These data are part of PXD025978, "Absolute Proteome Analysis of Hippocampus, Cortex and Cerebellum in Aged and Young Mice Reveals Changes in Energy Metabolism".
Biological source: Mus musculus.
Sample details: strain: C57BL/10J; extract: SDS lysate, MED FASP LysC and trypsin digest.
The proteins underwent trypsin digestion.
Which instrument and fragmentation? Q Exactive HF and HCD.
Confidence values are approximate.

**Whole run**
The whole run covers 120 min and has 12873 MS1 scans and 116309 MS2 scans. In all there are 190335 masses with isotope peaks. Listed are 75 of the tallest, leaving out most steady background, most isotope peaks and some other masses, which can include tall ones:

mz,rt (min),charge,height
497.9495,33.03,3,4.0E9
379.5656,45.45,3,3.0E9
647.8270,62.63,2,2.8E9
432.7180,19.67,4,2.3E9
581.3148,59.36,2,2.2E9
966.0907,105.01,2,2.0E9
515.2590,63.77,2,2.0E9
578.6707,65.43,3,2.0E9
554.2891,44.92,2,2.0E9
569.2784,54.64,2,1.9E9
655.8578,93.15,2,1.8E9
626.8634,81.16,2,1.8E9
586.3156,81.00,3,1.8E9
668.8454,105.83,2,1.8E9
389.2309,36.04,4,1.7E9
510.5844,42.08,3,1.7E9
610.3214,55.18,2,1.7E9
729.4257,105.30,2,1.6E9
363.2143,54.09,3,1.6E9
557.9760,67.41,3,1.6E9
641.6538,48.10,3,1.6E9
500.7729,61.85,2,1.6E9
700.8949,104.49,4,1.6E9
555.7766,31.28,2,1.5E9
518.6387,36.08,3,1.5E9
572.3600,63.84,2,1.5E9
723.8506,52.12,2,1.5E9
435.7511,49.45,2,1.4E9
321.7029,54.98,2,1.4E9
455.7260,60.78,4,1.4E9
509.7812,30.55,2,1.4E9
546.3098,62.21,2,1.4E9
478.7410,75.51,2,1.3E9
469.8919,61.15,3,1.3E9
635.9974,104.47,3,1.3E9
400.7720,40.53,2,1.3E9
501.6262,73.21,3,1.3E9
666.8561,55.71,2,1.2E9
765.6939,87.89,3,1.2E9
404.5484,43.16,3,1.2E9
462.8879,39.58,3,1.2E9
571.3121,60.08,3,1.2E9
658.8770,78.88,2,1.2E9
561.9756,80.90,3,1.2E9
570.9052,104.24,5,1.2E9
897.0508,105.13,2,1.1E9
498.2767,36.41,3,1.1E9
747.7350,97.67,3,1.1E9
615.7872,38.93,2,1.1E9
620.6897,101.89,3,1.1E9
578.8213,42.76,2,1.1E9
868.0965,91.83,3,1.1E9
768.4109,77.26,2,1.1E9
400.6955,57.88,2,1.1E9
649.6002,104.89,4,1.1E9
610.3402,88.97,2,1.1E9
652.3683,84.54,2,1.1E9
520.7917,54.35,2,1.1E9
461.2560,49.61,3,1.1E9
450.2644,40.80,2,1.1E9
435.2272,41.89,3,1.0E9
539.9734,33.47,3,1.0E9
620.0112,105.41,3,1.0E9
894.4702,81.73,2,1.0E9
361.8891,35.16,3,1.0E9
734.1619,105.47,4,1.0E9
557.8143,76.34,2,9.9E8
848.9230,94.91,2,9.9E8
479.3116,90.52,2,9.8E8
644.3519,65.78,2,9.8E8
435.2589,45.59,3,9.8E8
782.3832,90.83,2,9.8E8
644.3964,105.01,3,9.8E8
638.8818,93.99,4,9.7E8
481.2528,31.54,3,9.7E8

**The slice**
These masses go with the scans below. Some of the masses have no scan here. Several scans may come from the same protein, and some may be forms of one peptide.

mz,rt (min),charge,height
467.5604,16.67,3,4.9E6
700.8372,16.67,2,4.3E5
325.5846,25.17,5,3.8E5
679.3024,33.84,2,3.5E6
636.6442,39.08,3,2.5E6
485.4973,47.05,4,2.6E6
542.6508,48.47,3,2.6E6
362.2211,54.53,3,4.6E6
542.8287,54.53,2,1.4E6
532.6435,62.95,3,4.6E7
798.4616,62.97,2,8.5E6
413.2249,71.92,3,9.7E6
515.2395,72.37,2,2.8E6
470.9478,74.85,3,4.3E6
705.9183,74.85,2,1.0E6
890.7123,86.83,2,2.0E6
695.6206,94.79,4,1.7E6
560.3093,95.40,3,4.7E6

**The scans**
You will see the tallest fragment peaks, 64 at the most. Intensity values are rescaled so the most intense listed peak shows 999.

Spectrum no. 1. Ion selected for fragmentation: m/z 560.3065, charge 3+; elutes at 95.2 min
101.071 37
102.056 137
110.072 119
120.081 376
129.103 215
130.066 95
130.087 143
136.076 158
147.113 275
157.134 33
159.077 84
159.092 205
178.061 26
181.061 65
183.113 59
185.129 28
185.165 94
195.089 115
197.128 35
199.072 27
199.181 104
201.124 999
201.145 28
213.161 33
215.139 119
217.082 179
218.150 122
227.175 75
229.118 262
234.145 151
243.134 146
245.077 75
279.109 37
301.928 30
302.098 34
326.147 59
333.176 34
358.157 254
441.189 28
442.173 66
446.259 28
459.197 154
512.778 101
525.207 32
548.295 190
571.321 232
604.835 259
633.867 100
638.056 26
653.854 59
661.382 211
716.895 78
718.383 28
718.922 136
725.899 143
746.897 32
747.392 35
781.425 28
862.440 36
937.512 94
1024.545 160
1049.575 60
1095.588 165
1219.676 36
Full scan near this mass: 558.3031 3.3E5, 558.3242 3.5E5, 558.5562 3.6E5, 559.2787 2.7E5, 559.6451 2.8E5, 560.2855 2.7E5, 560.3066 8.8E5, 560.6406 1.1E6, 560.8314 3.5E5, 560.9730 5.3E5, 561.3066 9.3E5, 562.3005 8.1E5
Best match: DLELLASGVDRYISK (99%)
From: Complement C3 (C3, P01027)
Peak identities: imm E 102.056, y1-H2O 129.103, y1-NH3 130.087, imm Y 136.076, y1 147.113, internal LA-CO 157.134, internal AS 159.077, internal LA 185.129, internal LL-CO 199.181, a2 201.124, internal LE-CO 215.139, internal LL 227.175, b2 229.118, y2 234.145, internal LE 243.134, y9²⁺ 512.778, y10²⁺ 548.295, y11²⁺ 604.835, y12²⁺ 661.382, y13-H2O²⁺ 716.895, y13²⁺ 725.899, y6 781.425, y8 937.512, y9 1024.545, y10 1095.588

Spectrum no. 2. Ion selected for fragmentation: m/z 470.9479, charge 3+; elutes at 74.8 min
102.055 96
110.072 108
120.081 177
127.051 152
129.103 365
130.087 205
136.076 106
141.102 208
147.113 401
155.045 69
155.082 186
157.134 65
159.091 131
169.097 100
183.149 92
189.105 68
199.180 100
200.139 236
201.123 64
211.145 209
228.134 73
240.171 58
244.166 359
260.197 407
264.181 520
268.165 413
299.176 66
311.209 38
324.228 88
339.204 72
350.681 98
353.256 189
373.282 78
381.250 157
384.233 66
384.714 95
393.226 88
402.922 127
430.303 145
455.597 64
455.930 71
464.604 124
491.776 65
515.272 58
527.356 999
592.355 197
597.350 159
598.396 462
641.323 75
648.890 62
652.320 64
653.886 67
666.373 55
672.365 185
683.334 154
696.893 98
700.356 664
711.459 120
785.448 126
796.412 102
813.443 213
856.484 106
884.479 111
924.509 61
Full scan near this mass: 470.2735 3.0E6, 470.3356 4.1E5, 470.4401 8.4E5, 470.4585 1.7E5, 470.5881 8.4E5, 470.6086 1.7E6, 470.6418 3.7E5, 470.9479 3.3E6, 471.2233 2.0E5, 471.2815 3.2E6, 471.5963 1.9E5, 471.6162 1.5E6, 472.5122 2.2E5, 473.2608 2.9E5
Best match: NIRVNCLAPGLIK (99%)
From: Dehydrogenase/reductase SDR family member 4 (Dhrs4, Q99LB2)
Peak identities: y1-H2O 129.103, y1-NH3 130.087, internal AP-CO 141.102, y1 147.113, internal PG 155.082, internal AP 169.097, a2 200.139, b2 228.134, y2 260.197, y5²⁺ 264.181, internal PGL 268.165, b5²⁺ 299.176, internal LAPG 339.204, b6²⁺ 350.681, y3 373.282, internal PGLI 381.250, b3 384.233, y4 430.303, y5 527.356, y11²⁺ 592.355, b5 597.350, y6 598.396, y12²⁺ 648.890, a6 672.365, b6-NH3 683.334, b6 700.356, a7 785.448, b7-NH3 796.412, b7 813.443, a8 856.484, b8 884.479

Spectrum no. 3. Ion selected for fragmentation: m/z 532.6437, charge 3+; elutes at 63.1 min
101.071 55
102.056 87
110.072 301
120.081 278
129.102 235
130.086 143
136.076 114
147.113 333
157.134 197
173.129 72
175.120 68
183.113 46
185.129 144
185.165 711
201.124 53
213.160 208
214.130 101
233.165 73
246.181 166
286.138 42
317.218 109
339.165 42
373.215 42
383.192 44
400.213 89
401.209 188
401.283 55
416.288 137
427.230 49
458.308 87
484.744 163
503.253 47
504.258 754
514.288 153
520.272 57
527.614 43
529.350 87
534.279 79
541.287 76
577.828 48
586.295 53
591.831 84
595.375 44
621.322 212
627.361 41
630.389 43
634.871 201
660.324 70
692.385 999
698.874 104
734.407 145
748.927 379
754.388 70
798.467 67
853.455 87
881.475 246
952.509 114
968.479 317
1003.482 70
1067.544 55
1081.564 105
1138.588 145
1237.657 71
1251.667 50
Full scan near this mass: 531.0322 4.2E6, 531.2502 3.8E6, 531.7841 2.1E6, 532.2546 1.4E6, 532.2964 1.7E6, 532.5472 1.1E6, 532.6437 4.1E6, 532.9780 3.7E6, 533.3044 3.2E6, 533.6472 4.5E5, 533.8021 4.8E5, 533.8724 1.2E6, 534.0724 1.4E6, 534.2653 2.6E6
Best match: VLDAVRGSPAVDVAVK (98%)
From: Transthyretin (Ttr, P07309)
Peak identities: y1-H2O 129.102, y1-NH3 130.086, y1 147.113, a2 185.165, b2 213.160, y2 246.181, internal DAV 286.138, y3 317.218, internal PAVD 383.192, y4 416.288, y5-NH3 514.288, y6 630.389, y13²⁺ 634.871, y14²⁺ 692.385, y15²⁺ 748.927, y8 798.467
Probably mixed in: LAFLTNTTGK, charge 2, m/z 533.30; its peaks: b2 185.129, y5 520.272, y6 621.322, y7 734.407, y8 881.475, y9 952.509

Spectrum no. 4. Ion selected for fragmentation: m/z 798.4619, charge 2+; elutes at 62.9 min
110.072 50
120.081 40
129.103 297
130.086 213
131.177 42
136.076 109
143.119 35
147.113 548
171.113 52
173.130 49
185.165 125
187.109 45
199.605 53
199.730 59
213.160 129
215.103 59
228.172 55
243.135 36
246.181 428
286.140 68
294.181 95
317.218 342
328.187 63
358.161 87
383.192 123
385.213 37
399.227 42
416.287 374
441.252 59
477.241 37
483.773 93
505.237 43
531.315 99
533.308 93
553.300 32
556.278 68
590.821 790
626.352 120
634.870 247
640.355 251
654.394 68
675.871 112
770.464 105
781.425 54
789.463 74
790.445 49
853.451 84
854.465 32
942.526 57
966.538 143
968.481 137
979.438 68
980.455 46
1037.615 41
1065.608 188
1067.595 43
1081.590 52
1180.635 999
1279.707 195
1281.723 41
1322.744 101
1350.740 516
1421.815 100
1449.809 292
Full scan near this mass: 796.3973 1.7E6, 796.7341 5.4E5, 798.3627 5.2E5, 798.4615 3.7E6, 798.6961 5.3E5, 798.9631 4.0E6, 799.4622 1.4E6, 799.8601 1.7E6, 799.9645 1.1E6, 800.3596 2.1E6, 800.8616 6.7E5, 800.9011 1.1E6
Same neutral mass as scan 3, in a different charge state and at about the same time. Shared peaks include that scan's b2, y1, y2, y3, y4 and y13²⁺.
Best match: VLDAVRGSPAVDVAVK (99%)
From: Transthyretin (Ttr, P07309)
Peak identities: y1-H2O 129.103, y1-NH3 130.086, internal AV-CO 143.119, y1 147.113, internal AV 171.113, a2 185.165, internal VD-CO 187.109, b2 213.160, internal VD 215.103, y2-H2O 228.172, y2 246.181, internal DAV 286.140, y3 317.218, b3 328.187, internal PAVD 383.192, b4 399.227, y4 416.287, b10²⁺ 483.773, y5 531.315, b11²⁺ 533.308, internal PAVDVA 553.300, b12²⁺ 590.821, y13-NH3²⁺ 626.352, y13²⁺ 634.870, b13²⁺ 640.355, b6 654.394, b14²⁺ 675.871, b8-NH3 781.425, y10 942.526, b10 966.538, a11 1037.615, b11 1065.608, b12 1180.635, b13 1279.707, a14 1322.744, b14 1350.740, a15 1421.815, b15 1449.809

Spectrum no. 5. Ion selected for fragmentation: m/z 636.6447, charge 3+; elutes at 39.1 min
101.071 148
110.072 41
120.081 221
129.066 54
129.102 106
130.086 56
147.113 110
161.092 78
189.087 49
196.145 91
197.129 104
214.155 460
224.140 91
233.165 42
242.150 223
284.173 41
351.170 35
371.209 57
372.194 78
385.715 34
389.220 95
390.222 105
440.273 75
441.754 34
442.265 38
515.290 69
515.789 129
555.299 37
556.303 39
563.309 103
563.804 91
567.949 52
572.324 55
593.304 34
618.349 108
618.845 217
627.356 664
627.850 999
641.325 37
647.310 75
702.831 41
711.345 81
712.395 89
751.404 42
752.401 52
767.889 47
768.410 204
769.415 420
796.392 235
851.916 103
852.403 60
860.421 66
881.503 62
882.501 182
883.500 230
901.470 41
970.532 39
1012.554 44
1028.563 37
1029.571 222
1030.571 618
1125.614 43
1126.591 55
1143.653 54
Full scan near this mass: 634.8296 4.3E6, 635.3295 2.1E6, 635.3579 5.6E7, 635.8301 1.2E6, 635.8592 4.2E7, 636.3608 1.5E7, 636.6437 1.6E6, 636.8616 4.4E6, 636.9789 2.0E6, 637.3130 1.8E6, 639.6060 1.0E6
Best match: TSQGLQTEQRADLECTK (90%)
From: Complement C3 (C3, P01027)
Peak identities: imm Q 101.071, y1-H2O 129.102, y1-NH3 130.086, y1 147.113, a2 161.092, b2 189.087, y3 351.170, y11²⁺ 647.310, y12-NH3²⁺ 702.831, y12²⁺ 711.345, y14²⁺ 796.392, y15²⁺ 860.421

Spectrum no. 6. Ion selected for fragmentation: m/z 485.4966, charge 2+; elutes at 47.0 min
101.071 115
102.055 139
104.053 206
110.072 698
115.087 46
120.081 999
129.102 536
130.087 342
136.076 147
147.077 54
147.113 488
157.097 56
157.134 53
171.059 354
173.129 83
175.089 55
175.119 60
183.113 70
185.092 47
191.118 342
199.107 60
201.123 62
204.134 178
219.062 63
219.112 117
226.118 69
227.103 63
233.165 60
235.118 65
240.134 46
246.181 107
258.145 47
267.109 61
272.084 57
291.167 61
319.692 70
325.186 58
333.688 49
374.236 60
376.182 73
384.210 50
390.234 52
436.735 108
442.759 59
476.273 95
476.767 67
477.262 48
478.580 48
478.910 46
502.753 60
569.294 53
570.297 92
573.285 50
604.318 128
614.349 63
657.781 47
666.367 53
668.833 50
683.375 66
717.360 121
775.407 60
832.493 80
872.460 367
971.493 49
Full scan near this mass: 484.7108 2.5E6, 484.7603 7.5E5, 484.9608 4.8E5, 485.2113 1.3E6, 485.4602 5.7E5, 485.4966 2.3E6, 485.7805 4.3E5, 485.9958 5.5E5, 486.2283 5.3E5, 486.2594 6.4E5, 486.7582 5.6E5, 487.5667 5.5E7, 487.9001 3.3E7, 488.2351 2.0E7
Best match: no reliable match

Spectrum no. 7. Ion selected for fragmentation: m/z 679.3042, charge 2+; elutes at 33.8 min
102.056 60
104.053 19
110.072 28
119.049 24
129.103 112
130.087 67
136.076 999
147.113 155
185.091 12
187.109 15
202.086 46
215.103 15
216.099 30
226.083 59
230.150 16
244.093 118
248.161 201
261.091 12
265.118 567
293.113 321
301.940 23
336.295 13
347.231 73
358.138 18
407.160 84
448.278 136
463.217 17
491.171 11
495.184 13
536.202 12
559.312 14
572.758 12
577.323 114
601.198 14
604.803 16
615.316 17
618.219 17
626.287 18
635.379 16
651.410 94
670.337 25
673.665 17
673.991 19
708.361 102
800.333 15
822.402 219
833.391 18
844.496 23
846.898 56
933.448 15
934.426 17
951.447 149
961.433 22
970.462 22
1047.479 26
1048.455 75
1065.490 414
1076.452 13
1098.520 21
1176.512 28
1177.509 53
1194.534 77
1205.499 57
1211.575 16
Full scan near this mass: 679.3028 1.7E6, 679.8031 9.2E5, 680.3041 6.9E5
Best match: YENENMETVTK (99%)
From: Keratin-like protein KRT222 (Krt222, Q8CCX5) (or a close relative)
Peak identities: imm E 102.056, imm M 104.053, y1-H2O 129.103, y1-NH3 130.087, imm Y 136.076, y1 147.113, internal EN-CO 216.099, internal EN-H2O 226.083, y2-H2O 230.150, internal EN 244.093, y2 248.161, internal ME 261.091, a2 265.118, b2 293.113, y3 347.231, internal NEN 358.138, b3 407.160, y4 448.278, b4 536.202, y5-H2O 559.312, y5 577.323, y6 708.361, y7 822.402, y8-NH3 934.426, y8 951.447, y9-H2O 1047.479, y9-NH3 1048.455, y9 1065.490, y10-H2O 1176.512, y10-NH3 1177.509, y10 1194.534

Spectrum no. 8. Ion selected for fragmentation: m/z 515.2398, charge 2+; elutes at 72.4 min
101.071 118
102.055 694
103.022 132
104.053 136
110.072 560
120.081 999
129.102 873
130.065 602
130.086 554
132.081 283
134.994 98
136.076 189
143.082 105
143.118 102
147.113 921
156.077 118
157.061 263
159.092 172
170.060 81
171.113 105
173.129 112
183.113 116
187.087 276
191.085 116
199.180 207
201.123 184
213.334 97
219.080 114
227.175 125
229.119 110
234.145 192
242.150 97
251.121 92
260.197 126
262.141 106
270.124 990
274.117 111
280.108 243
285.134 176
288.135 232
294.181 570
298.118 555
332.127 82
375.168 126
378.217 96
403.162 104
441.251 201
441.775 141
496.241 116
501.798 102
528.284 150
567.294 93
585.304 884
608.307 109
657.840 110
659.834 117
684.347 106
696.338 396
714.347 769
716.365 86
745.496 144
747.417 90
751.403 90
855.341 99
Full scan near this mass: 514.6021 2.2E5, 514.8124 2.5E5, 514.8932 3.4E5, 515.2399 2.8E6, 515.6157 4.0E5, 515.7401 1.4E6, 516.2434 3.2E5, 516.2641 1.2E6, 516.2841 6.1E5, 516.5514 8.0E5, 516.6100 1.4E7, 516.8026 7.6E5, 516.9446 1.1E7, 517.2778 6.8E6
Best match: EWEGSFFK (99%)
From: Keratin-like protein KRT222 (Krt222, Q8CCX5) (or a close relative)
Peak identities: a1 102.055, imm F 120.081, y1-H2O 129.102, y1-NH3 130.086, y1 147.113, imm W 159.092, a2 288.135, y2 294.181, b2-H2O 298.118, y3 441.251, y4 528.284, y5-H2O 567.294, y5 585.304, y6-H2O 696.338, y6 714.347

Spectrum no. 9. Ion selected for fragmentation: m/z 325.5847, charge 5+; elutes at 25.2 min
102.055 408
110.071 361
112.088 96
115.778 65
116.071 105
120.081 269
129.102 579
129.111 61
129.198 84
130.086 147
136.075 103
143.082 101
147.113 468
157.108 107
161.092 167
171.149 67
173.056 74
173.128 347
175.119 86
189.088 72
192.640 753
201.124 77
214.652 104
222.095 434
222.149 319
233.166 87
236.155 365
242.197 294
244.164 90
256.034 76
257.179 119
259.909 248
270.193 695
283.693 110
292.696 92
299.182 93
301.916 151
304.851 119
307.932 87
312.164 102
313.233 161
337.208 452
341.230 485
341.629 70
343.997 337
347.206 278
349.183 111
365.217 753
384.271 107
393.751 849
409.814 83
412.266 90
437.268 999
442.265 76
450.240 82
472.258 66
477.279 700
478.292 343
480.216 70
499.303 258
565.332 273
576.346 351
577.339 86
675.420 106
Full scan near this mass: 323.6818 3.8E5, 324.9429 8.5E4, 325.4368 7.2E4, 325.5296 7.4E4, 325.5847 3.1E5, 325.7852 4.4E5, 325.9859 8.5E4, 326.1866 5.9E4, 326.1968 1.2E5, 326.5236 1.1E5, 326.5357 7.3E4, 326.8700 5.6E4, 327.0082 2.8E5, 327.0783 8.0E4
Best match: RLAEDGAHVVVSSRK (99%)
From: Dehydrogenase/reductase SDR family member 4 (Dhrs4, Q99LB2)
Peak identities: imm E 102.055, imm H 110.071, imm R-NH3 112.088, y1-H2O 129.102, y1-NH3 130.086, y1 147.113, a2 242.197, b2 270.193, a3 313.233, b3 341.230, y10³⁺ 347.206, y4 477.279, y5 576.346, y6 675.420

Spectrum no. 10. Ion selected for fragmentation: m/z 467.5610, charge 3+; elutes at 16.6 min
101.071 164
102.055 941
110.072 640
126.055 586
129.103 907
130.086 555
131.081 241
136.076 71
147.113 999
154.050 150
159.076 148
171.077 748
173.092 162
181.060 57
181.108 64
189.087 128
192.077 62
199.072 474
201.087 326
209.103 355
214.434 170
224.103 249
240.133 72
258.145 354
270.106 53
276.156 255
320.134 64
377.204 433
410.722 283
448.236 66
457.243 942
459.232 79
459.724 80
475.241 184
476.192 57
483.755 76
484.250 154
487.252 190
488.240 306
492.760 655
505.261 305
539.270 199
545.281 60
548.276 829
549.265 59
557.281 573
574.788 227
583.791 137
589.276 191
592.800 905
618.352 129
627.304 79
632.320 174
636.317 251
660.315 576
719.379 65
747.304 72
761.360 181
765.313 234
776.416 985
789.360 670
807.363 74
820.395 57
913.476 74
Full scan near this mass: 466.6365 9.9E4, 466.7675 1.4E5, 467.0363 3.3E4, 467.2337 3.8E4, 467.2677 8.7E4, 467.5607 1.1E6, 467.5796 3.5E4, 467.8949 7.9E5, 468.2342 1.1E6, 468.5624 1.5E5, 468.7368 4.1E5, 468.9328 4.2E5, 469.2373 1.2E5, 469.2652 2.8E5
Best match: ESAEAHGTIQTEK (99%)
From: Keratin-like protein KRT222 (Krt222, Q8CCX5) (or a close relative)
Peak identities: imm Q 101.071, a1 102.055, imm H 110.072, y1-H2O 129.103, y1-NH3 130.086, internal SA-CO 131.081, y1 147.113, internal SA 159.076, internal AE-CO 173.092, internal AH-CO 181.108, a2 189.087, b2-H2O 199.072, internal AE 201.087, internal AH 209.103, y2-H2O 258.145, b3-H2O 270.106, y2 276.156, y3 377.204, y8-H2O²⁺ 448.236, y8²⁺ 457.243, y9-H2O²⁺ 483.755, y9-NH3²⁺ 484.250, y4-H2O 487.252, y4-NH3 488.240, y9²⁺ 492.760, y4 505.261, y10-H2O²⁺ 548.276, y10²⁺ 557.281, y11-H2O²⁺ 583.791, y11²⁺ 592.800, y5 618.352, y12-H2O²⁺ 627.304, y12²⁺ 636.317, b8-H2O 765.313, y7 776.416, y8 913.476

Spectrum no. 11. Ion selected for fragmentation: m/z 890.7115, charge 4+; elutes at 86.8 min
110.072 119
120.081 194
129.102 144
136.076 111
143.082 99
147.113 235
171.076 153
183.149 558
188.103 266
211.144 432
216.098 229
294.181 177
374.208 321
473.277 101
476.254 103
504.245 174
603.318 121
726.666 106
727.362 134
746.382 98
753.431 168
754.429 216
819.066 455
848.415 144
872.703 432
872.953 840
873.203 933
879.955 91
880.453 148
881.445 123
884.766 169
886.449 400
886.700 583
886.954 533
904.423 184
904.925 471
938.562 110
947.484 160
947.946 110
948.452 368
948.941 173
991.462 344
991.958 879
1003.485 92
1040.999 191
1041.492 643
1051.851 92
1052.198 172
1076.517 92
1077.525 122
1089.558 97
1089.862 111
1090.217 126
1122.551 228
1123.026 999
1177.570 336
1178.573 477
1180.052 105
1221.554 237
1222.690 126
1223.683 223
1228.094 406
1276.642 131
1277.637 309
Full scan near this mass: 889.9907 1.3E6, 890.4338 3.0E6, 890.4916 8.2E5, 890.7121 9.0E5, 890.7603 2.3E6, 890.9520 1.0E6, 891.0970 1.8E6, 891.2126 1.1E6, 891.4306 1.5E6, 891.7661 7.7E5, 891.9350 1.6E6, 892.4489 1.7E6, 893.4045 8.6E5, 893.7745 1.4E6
Best match: none found
Several fragments fit a peptide of similar m/z: GADFLVTEVENGGSLGSK, charge 2, m/z 890.44; its peaks: y1 147.113, b5 504.245, y9 848.415, y10 947.484, y11 1076.517, y12 1177.570, y13 1276.642

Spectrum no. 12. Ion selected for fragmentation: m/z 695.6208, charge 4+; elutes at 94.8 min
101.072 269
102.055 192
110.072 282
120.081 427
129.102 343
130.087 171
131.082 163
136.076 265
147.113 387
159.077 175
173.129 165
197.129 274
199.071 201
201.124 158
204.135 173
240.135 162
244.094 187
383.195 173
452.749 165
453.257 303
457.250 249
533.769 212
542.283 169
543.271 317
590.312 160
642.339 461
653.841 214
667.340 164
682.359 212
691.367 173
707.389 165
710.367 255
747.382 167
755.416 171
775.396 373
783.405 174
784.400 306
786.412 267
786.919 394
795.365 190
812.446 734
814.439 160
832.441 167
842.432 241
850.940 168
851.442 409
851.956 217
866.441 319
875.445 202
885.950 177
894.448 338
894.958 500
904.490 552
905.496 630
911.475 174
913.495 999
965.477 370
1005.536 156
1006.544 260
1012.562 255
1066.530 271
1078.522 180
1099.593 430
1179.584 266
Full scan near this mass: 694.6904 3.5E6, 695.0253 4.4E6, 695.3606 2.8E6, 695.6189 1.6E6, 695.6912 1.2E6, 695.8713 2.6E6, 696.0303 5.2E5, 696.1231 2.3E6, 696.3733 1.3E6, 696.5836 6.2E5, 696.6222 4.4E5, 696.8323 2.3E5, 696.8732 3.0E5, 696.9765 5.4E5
Best match: QQNVDRAVATLQGEGLSVTGIVCHVGK (99%)
From: Dehydrogenase/reductase SDR family member 4 (Dhrs4, Q99LB2)
Peak identities: a1 101.072, imm E 102.055, imm H 110.072, y1-H2O 129.102, y1-NH3 130.087, internal TG-CO 131.082, y1 147.113, internal TG 159.077, internal LS-CO 173.129, internal LS 201.124, y2 204.135, internal GEG 244.094, y9²⁺ 457.250, b10-NH3²⁺ 533.769, b10²⁺ 542.283, y5 543.271, b11-NH3²⁺ 590.312, y6 642.339, b12-H2O²⁺ 653.841, b13-H2O²⁺ 682.359, b13²⁺ 691.367, b15-H2O²⁺ 775.396, y16-H2O²⁺ 783.405, b15²⁺ 784.400, y8 812.446, b17-H2O²⁺ 875.445, b8-NH3 894.448, b8 911.475, y9 913.495, b9-NH3 965.477, y10 1012.562, b10-NH3 1066.530, y11 1099.593

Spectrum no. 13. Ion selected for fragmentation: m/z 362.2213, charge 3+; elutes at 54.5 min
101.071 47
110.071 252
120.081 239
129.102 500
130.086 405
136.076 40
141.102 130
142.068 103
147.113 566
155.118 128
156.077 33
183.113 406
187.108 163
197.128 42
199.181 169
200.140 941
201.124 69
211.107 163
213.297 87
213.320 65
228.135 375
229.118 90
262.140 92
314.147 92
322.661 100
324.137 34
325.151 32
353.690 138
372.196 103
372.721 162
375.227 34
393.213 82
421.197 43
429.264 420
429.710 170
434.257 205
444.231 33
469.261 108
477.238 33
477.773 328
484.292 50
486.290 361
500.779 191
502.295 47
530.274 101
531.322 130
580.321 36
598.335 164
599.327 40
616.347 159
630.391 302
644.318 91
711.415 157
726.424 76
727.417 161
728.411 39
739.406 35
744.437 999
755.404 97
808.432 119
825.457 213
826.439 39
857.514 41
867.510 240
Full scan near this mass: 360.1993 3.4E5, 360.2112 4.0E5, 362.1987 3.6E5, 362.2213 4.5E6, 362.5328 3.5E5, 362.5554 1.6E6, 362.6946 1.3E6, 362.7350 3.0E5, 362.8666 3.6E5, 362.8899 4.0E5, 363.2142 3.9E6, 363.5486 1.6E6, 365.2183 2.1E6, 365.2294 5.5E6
Best match: INLNVRLDK (99%)
From: Complement C3 (C3, P01027)
Peak identities: y1-H2O 129.102, y1-NH3 130.086, y1 147.113, a2 200.140, internal LD-CO 201.124, b2-NH3 211.107, b2 228.135, internal LD 229.118, y2 262.140, y6²⁺ 372.721, y3 375.227, y7²⁺ 429.264, y8-NH3²⁺ 477.773, internal VRLD 484.292, y8²⁺ 486.290, y4 531.322, y5 630.391, y6-H2O 726.424, y6-NH3 727.417, y6 744.437, y7 857.514

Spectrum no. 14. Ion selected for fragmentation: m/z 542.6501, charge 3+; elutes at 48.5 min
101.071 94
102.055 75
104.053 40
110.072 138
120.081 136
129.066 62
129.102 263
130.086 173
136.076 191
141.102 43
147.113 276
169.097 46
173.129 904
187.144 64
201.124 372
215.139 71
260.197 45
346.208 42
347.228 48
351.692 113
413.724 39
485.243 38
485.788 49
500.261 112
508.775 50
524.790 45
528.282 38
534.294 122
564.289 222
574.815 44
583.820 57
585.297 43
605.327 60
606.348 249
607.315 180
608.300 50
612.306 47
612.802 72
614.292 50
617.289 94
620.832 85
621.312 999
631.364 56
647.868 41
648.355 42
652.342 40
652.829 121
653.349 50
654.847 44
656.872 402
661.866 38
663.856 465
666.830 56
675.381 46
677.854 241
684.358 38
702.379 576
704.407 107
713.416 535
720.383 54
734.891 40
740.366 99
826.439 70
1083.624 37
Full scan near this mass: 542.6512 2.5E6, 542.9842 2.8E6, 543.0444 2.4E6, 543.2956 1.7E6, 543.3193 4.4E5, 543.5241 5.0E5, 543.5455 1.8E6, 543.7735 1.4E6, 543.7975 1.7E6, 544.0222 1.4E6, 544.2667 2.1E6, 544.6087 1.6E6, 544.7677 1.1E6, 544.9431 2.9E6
Best match: TVLTGASGHLRSVSIK (90%)
From: Complement C3 (C3, P01027)
Peak identities: imm H 110.072, y1-H2O 129.102, y1-NH3 130.086, y1 147.113, a2 173.129, b2 201.124, y4-NH3²⁺ 215.139, y2 260.197, y3 347.228, y12²⁺ 606.348, y13-H2O²⁺ 647.868, y13-NH3²⁺ 648.355, y13²⁺ 656.872, y14-H2O²⁺ 704.407, y14²⁺ 713.416, y10 1083.624

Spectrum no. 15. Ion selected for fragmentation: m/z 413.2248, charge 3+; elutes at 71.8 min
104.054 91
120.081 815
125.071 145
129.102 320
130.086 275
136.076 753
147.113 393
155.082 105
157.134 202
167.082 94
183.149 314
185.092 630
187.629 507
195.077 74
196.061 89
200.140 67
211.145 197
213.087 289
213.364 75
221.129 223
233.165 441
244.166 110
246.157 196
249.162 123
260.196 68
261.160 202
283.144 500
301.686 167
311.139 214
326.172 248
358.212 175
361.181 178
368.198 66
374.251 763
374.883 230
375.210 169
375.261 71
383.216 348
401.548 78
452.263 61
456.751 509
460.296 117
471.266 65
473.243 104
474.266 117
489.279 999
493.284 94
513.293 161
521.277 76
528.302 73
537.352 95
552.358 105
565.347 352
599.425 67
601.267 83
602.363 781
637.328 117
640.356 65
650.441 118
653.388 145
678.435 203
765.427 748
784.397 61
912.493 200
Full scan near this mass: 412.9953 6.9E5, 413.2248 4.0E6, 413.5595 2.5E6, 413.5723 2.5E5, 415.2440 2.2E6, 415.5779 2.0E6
Best match: DPLFYLDARK (99%)
From: Long-chain fatty acid transport protein 4 (Slc27a4, Q91VE0)
Peak identities: imm F 120.081, y1-H2O 129.102, y1-NH3 130.086, imm Y 136.076, y1 147.113, internal PL-CO 183.149, a2 185.092, y3²⁺ 187.629, b2-H2O 195.077, internal PL 211.145, b2 213.087, internal LF-CO 233.165, internal LF 261.160, internal FY-CO 283.144, y5²⁺ 301.686, internal FY 311.139, b3 326.172, internal PLF 358.212, y3 374.251, y9³⁺ 374.883, y6²⁺ 383.216, y7²⁺ 456.751, y4-H2O 471.266, b4 473.243, y4 489.279, y8²⁺ 513.293, internal PLFY 521.277, y5 602.363, y6 765.427, y7 912.493

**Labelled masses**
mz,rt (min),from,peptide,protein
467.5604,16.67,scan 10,ESAEAHGTIQTEK,Krt222 (or a close relative)
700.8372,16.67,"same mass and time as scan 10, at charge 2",ESAEAHGTIQTEK,Krt222 (or a close relative)
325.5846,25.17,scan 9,RLAEDGAHVVVSSRK,Dhrs4
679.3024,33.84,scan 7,YENENMETVTK,Krt222 (or a close relative)
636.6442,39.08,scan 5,TSQGLQTEQRADLECTK,C3
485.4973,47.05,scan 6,no label,-
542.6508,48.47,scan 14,TVLTGASGHLRSVSIK,C3
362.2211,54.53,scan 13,INLNVRLDK,C3
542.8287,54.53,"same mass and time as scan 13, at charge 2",INLNVRLDK,C3
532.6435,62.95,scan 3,VLDAVRGSPAVDVAVK,Ttr
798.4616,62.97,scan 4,VLDAVRGSPAVDVAVK,Ttr
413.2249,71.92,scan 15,DPLFYLDARK,Slc27a4
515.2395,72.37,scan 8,EWEGSFFK,Krt222 (or a close relative)
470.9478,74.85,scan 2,NIRVNCLAPGLIK,Dhrs4
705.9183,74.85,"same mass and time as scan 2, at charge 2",NIRVNCLAPGLIK,Dhrs4
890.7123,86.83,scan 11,no label,-
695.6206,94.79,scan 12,QQNVDRAVATLQGEGLSVTGIVCHVGK,Dhrs4
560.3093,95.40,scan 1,DLELLASGVDRYISK,C3

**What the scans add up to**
- Scans 1, 5, 13 and 14: 4 peptides of Complement C3 (C3, P01027). These scans cover residues 75-90, 647-663, 1417-1431 and 1527-1535 of its 1663 residues.
- Scans 2, 9 and 12: 3 peptides of Dehydrogenase/reductase SDR family member 4 (Dhrs4, Q99LB2). These scans cover residues 52-93 and 205-217 of its 279 residues.
- Scans 7, 8 and 10: 3 peptides of Keratin-like protein KRT222 (Krt222, Q8CCX5). These scans cover residues 190-200, 210-222 and 229-236 of its 294 residues.